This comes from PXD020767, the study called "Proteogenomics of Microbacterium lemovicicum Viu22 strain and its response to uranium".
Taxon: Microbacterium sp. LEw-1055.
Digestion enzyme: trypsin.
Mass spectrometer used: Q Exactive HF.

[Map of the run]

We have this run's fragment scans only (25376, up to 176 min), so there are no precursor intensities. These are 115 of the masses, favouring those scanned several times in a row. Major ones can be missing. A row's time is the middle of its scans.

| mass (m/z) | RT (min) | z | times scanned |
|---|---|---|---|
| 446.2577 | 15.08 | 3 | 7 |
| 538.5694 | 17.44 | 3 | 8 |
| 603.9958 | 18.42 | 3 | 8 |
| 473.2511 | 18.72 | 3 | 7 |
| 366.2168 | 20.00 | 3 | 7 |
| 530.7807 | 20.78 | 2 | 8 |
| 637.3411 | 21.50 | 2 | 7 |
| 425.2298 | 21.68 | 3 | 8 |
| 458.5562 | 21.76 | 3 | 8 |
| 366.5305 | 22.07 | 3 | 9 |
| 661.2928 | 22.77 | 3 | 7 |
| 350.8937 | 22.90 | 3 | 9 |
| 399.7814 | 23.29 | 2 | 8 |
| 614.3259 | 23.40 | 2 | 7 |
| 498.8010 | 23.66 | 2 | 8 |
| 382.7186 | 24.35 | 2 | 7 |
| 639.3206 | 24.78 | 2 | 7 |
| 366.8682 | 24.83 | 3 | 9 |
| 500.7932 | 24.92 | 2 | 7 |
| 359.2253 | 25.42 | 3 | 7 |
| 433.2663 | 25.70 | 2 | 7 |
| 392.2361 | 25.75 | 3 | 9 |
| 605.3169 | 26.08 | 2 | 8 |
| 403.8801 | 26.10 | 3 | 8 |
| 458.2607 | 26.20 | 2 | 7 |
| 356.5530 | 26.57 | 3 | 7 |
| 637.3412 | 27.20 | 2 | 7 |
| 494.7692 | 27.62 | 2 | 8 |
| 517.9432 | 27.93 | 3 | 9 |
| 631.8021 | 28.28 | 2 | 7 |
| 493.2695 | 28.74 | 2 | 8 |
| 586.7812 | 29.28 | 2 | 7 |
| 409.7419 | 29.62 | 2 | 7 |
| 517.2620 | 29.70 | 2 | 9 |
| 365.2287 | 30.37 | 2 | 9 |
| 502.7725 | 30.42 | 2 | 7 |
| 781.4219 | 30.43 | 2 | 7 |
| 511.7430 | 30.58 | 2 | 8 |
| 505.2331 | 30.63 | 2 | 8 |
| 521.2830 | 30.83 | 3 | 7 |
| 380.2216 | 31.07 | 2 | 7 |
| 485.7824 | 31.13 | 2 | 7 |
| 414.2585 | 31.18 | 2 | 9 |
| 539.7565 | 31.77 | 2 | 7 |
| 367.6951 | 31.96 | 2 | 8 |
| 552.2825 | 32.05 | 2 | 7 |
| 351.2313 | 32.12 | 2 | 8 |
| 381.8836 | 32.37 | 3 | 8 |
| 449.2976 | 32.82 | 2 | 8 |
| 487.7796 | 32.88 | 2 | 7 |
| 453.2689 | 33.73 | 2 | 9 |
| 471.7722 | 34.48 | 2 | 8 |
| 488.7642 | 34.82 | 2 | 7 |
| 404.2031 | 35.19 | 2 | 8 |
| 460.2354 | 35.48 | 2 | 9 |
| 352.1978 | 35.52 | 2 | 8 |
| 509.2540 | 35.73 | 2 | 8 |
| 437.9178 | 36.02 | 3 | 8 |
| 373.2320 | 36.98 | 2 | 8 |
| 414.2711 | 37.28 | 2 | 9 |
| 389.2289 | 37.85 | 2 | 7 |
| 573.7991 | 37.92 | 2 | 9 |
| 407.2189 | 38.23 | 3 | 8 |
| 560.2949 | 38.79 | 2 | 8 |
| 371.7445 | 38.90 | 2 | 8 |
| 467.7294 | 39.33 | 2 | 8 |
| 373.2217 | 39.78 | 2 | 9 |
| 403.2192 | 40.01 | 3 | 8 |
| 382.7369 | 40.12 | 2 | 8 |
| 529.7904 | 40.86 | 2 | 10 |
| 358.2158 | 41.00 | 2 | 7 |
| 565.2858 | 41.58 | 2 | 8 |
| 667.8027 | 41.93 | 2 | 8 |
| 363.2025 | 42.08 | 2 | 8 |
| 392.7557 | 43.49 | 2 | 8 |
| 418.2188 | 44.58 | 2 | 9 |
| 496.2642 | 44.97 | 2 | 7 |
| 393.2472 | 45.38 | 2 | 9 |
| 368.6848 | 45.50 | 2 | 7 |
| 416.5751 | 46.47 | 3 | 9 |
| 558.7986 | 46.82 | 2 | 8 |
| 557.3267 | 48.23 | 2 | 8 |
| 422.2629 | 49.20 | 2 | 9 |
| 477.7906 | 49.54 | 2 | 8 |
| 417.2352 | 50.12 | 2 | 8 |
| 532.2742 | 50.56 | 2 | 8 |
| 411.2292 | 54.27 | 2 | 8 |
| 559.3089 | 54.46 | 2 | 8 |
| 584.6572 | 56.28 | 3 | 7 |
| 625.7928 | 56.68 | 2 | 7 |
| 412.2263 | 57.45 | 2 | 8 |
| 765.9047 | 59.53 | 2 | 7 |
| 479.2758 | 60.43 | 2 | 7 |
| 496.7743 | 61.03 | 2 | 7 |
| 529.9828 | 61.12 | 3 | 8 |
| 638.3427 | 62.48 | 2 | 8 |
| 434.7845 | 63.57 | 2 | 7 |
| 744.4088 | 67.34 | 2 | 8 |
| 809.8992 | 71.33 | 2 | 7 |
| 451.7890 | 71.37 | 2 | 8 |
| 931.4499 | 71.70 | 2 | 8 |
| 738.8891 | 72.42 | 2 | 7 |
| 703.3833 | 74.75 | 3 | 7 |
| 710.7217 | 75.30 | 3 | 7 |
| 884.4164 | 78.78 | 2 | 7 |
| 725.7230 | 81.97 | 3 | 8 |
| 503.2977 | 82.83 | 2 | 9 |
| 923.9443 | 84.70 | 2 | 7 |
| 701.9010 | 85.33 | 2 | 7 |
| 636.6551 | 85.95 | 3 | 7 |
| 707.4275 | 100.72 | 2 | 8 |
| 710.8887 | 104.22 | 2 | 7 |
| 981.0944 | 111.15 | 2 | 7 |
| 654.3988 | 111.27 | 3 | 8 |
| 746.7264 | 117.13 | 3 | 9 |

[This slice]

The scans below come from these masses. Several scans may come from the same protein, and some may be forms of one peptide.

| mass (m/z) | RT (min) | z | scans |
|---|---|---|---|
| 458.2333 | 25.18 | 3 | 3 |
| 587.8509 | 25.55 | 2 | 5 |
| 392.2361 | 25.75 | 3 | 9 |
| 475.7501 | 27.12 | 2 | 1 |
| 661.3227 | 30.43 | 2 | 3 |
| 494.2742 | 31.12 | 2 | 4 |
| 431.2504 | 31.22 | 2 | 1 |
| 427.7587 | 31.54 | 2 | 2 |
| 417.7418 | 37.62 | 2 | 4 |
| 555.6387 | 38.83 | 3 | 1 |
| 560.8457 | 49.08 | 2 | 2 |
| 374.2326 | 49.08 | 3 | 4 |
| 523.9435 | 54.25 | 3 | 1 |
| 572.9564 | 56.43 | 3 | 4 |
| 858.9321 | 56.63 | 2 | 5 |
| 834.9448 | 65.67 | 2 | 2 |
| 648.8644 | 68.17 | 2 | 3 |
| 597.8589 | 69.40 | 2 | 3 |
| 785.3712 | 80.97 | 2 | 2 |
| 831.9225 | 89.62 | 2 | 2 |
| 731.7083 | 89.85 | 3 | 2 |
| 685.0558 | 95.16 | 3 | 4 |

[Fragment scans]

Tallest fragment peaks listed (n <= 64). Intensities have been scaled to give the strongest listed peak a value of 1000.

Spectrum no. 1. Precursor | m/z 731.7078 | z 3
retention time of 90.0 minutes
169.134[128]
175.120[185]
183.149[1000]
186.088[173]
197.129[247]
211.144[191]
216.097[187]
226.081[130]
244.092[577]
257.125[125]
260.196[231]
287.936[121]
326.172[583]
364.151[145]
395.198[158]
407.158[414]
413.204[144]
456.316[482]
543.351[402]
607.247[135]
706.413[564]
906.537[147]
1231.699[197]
Fragment annotation:
* 260.196 = y2 +LK
* 456.316 = y4 +PV
* 543.351 = y5 +S
* 706.413 = y6 +Y
* 906.537 = y8 +SI
* 1231.699 = y11 +PID
* 244.092 = b2 +NE
* 407.158 = b3 +Y
* 607.247 = b5 +AE
* 226.081 = b2-H2O
* 216.097 = a2
* 169.134 = internal-VP-CO
* 183.149 = internal-PI-CO
* 186.088 = internal-GQ
* 197.129 = internal-VP
* 211.144 = internal-PI
* 257.125 = internal-AGQ
* 326.172 = internal-PID
* 364.151 = internal-EYA
* 413.204 = internal-PIDS
Best match: NEYAEAGQVPIDSIYSPVLK (90%)

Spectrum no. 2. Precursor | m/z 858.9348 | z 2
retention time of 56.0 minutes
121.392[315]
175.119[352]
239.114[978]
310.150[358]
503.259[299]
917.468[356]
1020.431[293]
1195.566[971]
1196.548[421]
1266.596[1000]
Fragment annotation:
* 175.119 = y1 +R
* 503.259 = y4 +AEQ
* 917.468 = y8
* 1195.566 = y10 +YD
* 1266.596 = y11 +A
* 239.114 = internal-TH
* 310.150 = internal-THA
Best match: LVTHAYDVLSDAEQR (90%)

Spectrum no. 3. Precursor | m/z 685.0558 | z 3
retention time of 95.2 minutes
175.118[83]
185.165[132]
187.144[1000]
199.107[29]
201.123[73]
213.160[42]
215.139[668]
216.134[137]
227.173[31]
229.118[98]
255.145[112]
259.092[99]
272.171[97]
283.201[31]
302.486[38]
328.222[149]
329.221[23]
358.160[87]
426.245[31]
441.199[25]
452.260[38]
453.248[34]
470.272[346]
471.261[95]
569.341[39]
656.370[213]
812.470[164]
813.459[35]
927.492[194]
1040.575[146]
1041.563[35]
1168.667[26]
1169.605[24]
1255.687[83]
Fragment annotation:
* 175.118 = y1 +R
* 272.171 = y2 +P
* 470.272 = y4 +PT
* 569.341 = y5 +V
* 656.370 = y6 +S
* 812.470 = y8 +GV
* 927.492 = y9 +D
* 1040.575 = y10 +I
* 1168.667 = y11 +K
* 1255.687 = y12 +S
* 215.139 = b2 +TL
* 328.222 = b3 +I
* 255.145 = y2-NH3
* 452.260 = y4-H2O
* 453.248 = y4-NH3
* 187.144 = a2
* 185.165 = internal-IV-CO
* 199.107 = internal-PT
* 201.123 = internal-LS
* 213.160 = internal-IV
* 216.134 = internal-SK
* 229.118 = internal-VE
* 259.092 = internal-EE
* 329.221 = internal-LSK
* 358.160 = internal-VEE
Best match: TLIVEELSKIDGVSVPTPR (99%)

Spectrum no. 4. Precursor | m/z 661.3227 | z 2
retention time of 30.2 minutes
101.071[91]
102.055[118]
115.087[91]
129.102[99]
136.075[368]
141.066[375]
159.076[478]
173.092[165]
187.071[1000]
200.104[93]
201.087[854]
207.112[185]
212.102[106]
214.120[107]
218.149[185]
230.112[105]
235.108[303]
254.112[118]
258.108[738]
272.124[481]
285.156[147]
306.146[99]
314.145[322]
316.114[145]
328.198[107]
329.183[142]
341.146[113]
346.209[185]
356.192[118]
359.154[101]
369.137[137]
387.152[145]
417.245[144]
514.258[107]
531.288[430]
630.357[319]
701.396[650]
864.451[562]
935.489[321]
Fragment annotation:
* 218.149 = y2 +AK
* 346.209 = y3 +Q
* 417.245 = y4 +A
* 531.288 = y5 +N
* 630.357 = y6 +V
* 701.396 = y7 +A
* 864.451 = y8 +Y
* 935.489 = y9 +A
* 187.071 = b2 +AD
* 258.108 = b3 +A
* 387.152 = b4 +E
* 129.102 = y1-H2O
* 328.198 = y3-H2O
* 329.183 = y3-NH3
* 514.258 = y5-NH3
* 369.137 = b4-H2O
* 159.076 = a2
* 230.112 = a3
* 359.154 = a4
* 173.092 = internal-AE-CO
* 200.104 = internal-AQ
* 201.087 = internal-AE
* 207.112 = internal-AY-CO
* 214.120 = internal-VN
* 235.108 = internal-AY
* 254.112 = internal-AEA-H2O
* 272.124 = internal-AEA
* 285.156 = internal-AVN
* 306.146 = internal-AYA
* 314.145 = internal-NAQ
* 316.114 = internal-DAE
* 356.192 = internal-AVNA
* 101.071 = Q immonium
* 102.055 = E immonium
* 136.075 = Y immonium
Best match: ADAEAYAVNAQAK (99%)

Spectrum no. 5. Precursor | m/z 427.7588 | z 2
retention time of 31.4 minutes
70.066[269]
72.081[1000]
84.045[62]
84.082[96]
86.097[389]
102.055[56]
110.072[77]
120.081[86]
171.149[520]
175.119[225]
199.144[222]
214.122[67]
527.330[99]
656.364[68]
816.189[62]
Fragment annotation:
* 175.119 = y1 +R
* 527.330 = y5
* 656.364 = y6 +E
* 199.144 = b2 +VV
* 171.149 = a2
* 70.066 = P immonium
* 72.081 = V immonium
* 84.045 = E-H2O immonium
* 86.097 = L/I immonium
* 102.055 = E immonium
Best match: VVEPAALR (90%)

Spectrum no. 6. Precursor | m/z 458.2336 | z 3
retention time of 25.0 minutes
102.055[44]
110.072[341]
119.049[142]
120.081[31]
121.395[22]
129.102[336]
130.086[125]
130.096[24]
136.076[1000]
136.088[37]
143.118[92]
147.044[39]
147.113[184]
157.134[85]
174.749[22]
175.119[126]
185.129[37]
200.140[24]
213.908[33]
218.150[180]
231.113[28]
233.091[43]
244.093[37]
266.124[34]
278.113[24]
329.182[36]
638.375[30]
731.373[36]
Fragment annotation: nothing assigned
Best match: unidentified

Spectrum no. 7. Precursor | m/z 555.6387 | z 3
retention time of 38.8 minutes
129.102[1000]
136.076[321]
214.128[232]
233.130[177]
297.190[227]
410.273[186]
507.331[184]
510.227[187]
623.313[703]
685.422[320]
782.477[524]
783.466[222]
Fragment annotation:
* 685.422 = y6
* 782.477 = y7 +P
* 510.227 = b5
* 623.313 = b6 +I
* 129.102 = y1-H2O
* 297.190 = internal-PAK
* 410.273 = internal-PAKL
* 507.331 = internal-PPAKL
* 136.076 = Y immonium
Best match: VTGHDIPYPPAKLEK (90%)
From: 2-oxoisovalerate dehydrogenase subunit beta (MTE01_17370, A0A4Y3QL30, Microbacterium testaceum)

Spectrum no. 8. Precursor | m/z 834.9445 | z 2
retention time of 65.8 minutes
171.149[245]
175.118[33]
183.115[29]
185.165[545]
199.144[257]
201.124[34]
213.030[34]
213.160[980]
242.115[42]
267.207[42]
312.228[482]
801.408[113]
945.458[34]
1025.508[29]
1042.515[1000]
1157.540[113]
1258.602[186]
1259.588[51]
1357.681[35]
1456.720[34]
Fragment annotation:
* 175.118 = y1 +R
* 801.408 = y7
* 945.458 = y9 +GS
* 1042.515 = y10 +P
* 1157.540 = y11 +D
* 1456.720 = y14 +VVT
* 213.160 = b2 +IV
* 312.228 = b3 +V
* 185.165 = a2
* 171.149 = internal-VV-CO
* 199.144 = internal-VV
* 201.124 = internal-VT
* 242.115 = internal-PGS
Best match: IVVVTDPGSPLEESAR (99%)

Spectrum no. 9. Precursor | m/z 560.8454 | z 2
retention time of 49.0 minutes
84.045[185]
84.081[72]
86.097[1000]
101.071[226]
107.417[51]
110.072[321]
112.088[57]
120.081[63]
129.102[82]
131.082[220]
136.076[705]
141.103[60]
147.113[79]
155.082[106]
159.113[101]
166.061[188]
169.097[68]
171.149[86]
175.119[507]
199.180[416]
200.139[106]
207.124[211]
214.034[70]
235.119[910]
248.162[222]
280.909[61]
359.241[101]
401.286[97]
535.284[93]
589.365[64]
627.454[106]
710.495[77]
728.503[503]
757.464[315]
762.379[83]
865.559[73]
Fragment annotation:
* 175.119 = y1 +R
* 401.286 = y3 +LL
* 627.454 = y5 +LI
* 728.503 = y6 +T
* 865.559 = y7 +H
* 710.495 = y6-H2O
* 131.082 = a2
* 86.097 = L/I immonium
* 110.072 = H immonium
* 112.088 = R-NH3 immonium
Best match: SAPHTLILLR (99%)

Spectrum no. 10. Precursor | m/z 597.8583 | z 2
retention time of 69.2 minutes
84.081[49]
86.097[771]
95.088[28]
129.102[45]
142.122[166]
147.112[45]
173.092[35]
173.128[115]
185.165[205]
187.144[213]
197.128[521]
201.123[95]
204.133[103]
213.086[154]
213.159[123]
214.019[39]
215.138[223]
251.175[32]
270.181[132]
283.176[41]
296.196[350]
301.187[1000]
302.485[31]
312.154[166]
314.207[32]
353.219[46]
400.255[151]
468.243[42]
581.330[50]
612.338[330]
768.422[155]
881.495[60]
Fragment annotation:
* 147.112 = y1 +K
* 204.133 = y2 +G
* 301.187 = y3 +P
* 400.255 = y4 +V
* 612.338 = y6 +PD
* 768.422 = y8 +GV
* 215.138 = b2 +IT
* 314.207 = b3 +V
* 129.102 = y1-H2O
* 283.176 = y3-H2O
* 197.128 = b2-H2O
* 296.196 = b3-H2O
* 187.144 = a2
* 173.128 = internal-TV-CO
* 185.165 = internal-VI-CO
* 201.123 = internal-TV
* 213.086 = internal-PD
* 213.159 = internal-VI
* 270.181 = internal-VIG
* 312.154 = internal-VPD
* 84.081 = K-NH3 immonium
* 86.097 = L/I immonium
Best match: ITVIGVPDVPGK (99%)
From: Aspartokinase (RSA3_12720, A0A147F5G4, Microbacterium testaceum)

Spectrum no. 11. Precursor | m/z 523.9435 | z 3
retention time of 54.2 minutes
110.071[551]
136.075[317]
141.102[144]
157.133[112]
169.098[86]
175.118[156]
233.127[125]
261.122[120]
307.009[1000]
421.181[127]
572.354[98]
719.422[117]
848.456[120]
Fragment annotation:
* 175.118 = y1 +R
* 572.354 = y6
* 719.422 = y7 +F
* 848.456 = y8 +E
* 169.098 = b2 +AP
* 141.102 = a2
* 233.127 = internal-PY-CO
* 261.122 = internal-PY
* 421.181 = internal-PGHE
* 110.071 = H immonium
* 136.075 = Y immonium
Best match: APYVPGHEFAGVVAR (90%)

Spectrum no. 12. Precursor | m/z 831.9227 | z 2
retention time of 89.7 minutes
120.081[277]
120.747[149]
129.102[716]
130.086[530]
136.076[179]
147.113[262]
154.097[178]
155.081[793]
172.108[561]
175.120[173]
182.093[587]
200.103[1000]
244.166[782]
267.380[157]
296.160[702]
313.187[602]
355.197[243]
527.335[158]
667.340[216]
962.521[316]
Fragment annotation:
* 147.113 = y1 +K
* 244.166 = y2 +P
* 667.340 = y5 +FFE
* 200.103 = b2 +QA
* 313.187 = b3 +I
* 129.102 = y1-H2O
* 130.086 = y1-NH3
* 355.197 = y3-H2O
* 182.093 = b2-H2O
* 296.160 = b3-NH3
* 172.108 = a2
* 120.081 = F immonium
Best match: QAIASDDPVVFFEPK (90%)
From: 2-oxoisovalerate dehydrogenase subunit beta (MTE01_17370, A0A4Y3QL30, Microbacterium testaceum)

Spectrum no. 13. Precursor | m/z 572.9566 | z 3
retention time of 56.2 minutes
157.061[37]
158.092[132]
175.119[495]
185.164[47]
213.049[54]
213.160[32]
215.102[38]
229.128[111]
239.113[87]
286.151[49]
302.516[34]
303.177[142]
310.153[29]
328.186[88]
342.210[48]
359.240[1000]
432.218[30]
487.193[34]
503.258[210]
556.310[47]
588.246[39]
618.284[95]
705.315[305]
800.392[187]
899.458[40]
Fragment annotation:
* 175.119 = y1 +R
* 303.177 = y2 +Q
* 432.218 = y3 +E
* 503.258 = y4 +A
* 618.284 = y5 +D
* 705.315 = y6 +S
* 213.160 = b2 +LV
* 800.392 = b7
* 899.458 = b8 +V
* 158.092 = y1-NH3
* 286.151 = y2-NH3
* 185.164 = a2
* 215.102 = internal-DV
* 239.113 = internal-TH
* 310.153 = internal-THA
* 328.186 = internal-DVL
* 487.193 = internal-HAYD
Best match: LVTHAYDVLSDAEQR (95%)

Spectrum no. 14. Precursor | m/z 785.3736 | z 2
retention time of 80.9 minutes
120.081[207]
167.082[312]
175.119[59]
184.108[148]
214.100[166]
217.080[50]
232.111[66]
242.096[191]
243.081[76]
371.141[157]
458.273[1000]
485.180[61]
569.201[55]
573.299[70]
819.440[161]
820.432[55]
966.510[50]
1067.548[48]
Fragment annotation:
* 175.119 = y1 +R
* 458.273 = y4 +PVS
* 573.299 = y5 +D
* 819.440 = y7 +FV
* 966.510 = y8 +F
* 1067.548 = y9 +T
* 242.096 = b2-H2O
* 243.081 = b2-NH3
* 371.141 = b3-NH3
* 485.180 = b4-H2O
* 232.111 = a2
* 217.080 = internal-DT
* 120.081 = F immonium
Best match: QMQDTFFVDPVSR (99%)

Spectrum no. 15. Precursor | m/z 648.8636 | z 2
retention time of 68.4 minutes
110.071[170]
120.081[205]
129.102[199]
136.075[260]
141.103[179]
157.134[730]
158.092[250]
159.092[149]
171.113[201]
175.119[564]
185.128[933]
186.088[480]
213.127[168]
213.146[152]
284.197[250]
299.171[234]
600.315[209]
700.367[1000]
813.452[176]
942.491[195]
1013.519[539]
Fragment annotation:
* 175.119 = y1 +R
* 700.367 = y6
* 813.452 = y7 +L
* 942.491 = y8 +E
* 1013.519 = y9 +A
* 185.128 = b2 +AL
* 284.197 = b3 +V
* 158.092 = y1-NH3
* 157.134 = a2
* 171.113 = internal-VA
Best match: ALVAELPEAVER (99%)

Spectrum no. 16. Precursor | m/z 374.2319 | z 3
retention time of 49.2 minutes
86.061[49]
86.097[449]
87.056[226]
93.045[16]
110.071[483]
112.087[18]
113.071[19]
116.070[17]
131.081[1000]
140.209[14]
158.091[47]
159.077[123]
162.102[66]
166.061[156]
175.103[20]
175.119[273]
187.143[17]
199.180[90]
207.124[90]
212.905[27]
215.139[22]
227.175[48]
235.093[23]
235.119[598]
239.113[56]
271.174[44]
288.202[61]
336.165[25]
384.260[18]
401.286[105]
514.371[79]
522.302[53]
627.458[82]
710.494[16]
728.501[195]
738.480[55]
The same neutral mass as scan 9, in a different charge state and at about the same time. Recurring here: scan 9's y1, y3, y5 and y6.
Fragment annotation:
* 175.119 = y1 +R
* 288.202 = y2 +L
* 401.286 = y3 +L
* 514.371 = y4 +I
* 627.458 = y5 +L
* 728.501 = y6 +T
* 159.077 = b2 +SA
* 158.091 = y1-NH3
* 271.174 = y2-NH3
* 384.260 = y3-NH3
* 710.494 = y6-H2O
* 131.081 = a2
* 187.143 = internal-TL-CO
* 199.180 = internal-LI-CO
* 207.124 = internal-PH-CO
* 215.139 = internal-TL
* 227.175 = internal-LI
* 235.119 = internal-PH
* 239.113 = internal-HT
* 336.165 = internal-PHT
* 86.097 = L/I immonium
* 110.071 = H immonium
* 112.087 = R-NH3 immonium
Best match: SAPHTLILLR (99%)

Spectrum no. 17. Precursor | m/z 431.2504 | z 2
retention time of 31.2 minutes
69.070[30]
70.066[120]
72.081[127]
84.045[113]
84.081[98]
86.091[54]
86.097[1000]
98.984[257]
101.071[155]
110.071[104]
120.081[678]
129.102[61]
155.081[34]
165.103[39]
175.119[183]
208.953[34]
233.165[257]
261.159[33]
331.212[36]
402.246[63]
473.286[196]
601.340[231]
Fragment annotation:
* 175.119 = y1 +R
* 331.212 = y3 +GV
* 402.246 = y4 +A
* 473.286 = y5 +A
* 601.340 = y6 +Q
* 261.159 = b2 +IF
* 233.165 = a2
* 72.081 = V immonium
* 84.045 = Q-NH3 immonium
* 86.097 = L/I immonium
* 101.071 = Q immonium
* 120.081 = F immonium
Best match: IFQAAGVR (99%)

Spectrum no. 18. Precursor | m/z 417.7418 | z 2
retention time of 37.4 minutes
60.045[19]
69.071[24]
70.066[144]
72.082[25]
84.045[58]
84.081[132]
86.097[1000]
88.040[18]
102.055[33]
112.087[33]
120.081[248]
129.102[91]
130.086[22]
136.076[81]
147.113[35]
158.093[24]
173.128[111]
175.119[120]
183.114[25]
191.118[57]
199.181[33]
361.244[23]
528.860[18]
Fragment annotation: nothing assigned
Best match: unidentified

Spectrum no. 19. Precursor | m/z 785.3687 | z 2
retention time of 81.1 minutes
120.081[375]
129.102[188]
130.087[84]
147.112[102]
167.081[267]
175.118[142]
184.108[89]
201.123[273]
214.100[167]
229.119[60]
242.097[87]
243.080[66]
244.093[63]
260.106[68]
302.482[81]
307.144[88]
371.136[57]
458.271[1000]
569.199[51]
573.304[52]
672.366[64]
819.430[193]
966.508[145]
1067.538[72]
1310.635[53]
The same precursor as scan 14 and at about the same time. The peaks in common include scan 14's y1, y4, y5, y7, y8 and y9.
Fragment annotation:
* 175.118 = y1 +R
* 458.271 = y4 +PVS
* 573.304 = y5 +D
* 672.366 = y6 +V
* 819.430 = y7 +F
* 966.508 = y8 +F
* 1067.538 = y9 +T
* 1310.635 = y11 +QD
* 260.106 = b2 +QM
* 242.097 = b2-H2O
* 243.080 = b2-NH3
* 371.136 = b3-NH3
* 244.093 = internal-QD
* 120.081 = F immonium
Best match: QMQDTFFVDPVSR (99%)

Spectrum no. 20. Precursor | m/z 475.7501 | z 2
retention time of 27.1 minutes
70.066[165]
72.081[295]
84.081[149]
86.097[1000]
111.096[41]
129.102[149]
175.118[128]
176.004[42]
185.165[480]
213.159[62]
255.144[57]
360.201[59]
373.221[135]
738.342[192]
Fragment annotation:
* 175.118 = y1 +R
* 373.221 = y3 +TP
* 738.342 = y6 +SYD
* 213.159 = b2 +IV
* 255.144 = y2-NH3
* 185.165 = a2
* 70.066 = P immonium
* 72.081 = V immonium
* 86.097 = L/I immonium
Best match: IVSYDTPR (90%)

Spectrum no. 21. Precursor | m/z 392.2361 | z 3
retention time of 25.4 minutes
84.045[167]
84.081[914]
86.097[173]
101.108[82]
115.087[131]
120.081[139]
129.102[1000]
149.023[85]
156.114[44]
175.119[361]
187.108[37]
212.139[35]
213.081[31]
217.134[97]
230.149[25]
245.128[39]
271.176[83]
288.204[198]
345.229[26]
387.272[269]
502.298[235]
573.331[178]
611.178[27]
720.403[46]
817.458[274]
Fragment annotation:
* 175.119 = y1 +R
* 288.204 = y2 +I
* 387.272 = y3 +V
* 502.298 = y4 +D
* 573.331 = y5 +A
* 720.403 = y6 +F
* 817.458 = y7 +P
* 230.149 = b2 +TK
* 271.176 = y2-NH3
* 212.139 = b2-H2O
* 217.134 = internal-PF-CO
* 245.128 = internal-PF
* 84.081 = K-NH3 immonium
* 86.097 = L/I immonium
* 101.108 = K immonium
* 120.081 = F immonium
Best match: TKKPFADVIR (95%)

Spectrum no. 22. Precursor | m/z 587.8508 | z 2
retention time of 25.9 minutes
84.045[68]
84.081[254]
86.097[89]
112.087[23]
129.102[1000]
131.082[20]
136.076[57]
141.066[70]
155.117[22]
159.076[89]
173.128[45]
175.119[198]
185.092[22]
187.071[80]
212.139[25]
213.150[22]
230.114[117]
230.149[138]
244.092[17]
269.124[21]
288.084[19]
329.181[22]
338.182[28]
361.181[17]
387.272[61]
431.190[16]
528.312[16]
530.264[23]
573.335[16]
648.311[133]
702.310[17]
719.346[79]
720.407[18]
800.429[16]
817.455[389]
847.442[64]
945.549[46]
The same neutral mass as scan 21, at another charge. The peaks in common include scan 21's b2, y1, y3, y5, y6 and y7.
Fragment annotation:
* 175.119 = y1 +R
* 387.272 = y3 +VI
* 573.335 = y5 +AD
* 720.407 = y6 +F
* 817.455 = y7 +P
* 945.549 = y8 +K
* 230.149 = b2 +TK
* 800.429 = y7-NH3
* 212.139 = b2-H2O
* 431.190 = internal-PFAD
* 530.264 = internal-PFADV
* 84.081 = K-NH3 immonium
* 86.097 = L/I immonium
* 112.087 = R-NH3 immonium
Best match: TKKPFADVIR (99%)
Probably co-isolated: SAAVKAPGFGDR, 2+, precursor 588.31. Ions: b2 159.076, b3 230.114, b4 329.181, b6 528.312, y6 648.311, y7 719.346, y8 847.442

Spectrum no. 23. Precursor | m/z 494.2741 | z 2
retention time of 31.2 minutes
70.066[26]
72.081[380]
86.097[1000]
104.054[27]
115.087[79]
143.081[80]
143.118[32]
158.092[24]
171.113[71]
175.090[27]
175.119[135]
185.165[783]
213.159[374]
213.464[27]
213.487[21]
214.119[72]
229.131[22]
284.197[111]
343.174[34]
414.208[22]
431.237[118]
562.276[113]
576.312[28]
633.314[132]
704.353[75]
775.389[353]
Fragment annotation:
* 175.119 = y1 +R
* 431.237 = y4 +ANA
* 562.276 = y5 +M
* 633.314 = y6 +A
* 704.353 = y7 +A
* 775.389 = y8 +A
* 213.159 = b2 +LV
* 284.197 = b3 +A
* 158.092 = y1-NH3
* 229.131 = y2-NH3
* 343.174 = y3-NH3
* 414.208 = y4-NH3
* 185.165 = a2
* 115.087 = internal-AA-CO
* 143.081 = internal-AA
* 143.118 = internal-VA-CO
* 171.113 = internal-VA
* 214.119 = internal-AAA
* 72.081 = V immonium
* 86.097 = L/I immonium
* 104.054 = M immonium
Best match: LVAAAMANAR (99%)

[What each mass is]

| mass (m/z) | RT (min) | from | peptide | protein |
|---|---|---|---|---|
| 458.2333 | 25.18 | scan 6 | no label | - |
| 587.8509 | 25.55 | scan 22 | TKKPFADVIR | - |
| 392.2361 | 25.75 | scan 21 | TKKPFADVIR | - |
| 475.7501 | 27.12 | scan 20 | IVSYDTPR | - |
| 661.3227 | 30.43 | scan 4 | ADAEAYAVNAQAK | - |
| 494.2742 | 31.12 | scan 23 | LVAAAMANAR | - |
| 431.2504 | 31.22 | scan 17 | IFQAAGVR | - |
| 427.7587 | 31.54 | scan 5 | VVEPAALR | - |
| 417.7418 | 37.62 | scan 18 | no label | - |
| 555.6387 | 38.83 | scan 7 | VTGHDIPYPPAKLEK | 2-oxoisovalerate dehydrogenase subunit beta (A0A4Y3QL30) |
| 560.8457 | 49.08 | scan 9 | SAPHTLILLR | - |
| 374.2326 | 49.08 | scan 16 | SAPHTLILLR | - |
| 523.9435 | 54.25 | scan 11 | APYVPGHEFAGVVAR | - |
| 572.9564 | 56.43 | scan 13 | LVTHAYDVLSDAEQR | - |
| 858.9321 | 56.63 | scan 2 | LVTHAYDVLSDAEQR | - |
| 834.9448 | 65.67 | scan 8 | IVVVTDPGSPLEESAR | - |
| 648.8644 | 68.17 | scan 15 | ALVAELPEAVER | - |
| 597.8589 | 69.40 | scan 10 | ITVIGVPDVPGK | Aspartokinase (A0A147F5G4) |
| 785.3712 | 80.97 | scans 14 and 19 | QMQDTFFVDPVSR | - |
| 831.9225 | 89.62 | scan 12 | QAIASDDPVVFFEPK | 2-oxoisovalerate dehydrogenase subunit beta (A0A4Y3QL30) |
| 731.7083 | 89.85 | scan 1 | NEYAEAGQVPIDSIYSPVLK | - |
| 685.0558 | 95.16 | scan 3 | TLIVEELSKIDGVSVPTPR | - |

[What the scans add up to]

- Scans 7 and 12: 2 peptides of 2-oxoisovalerate dehydrogenase subunit beta (MTE01_17370, A0A4Y3QL30, Microbacterium testaceum). These scans cover residues 160-174 and 294-308 of its 335 residues.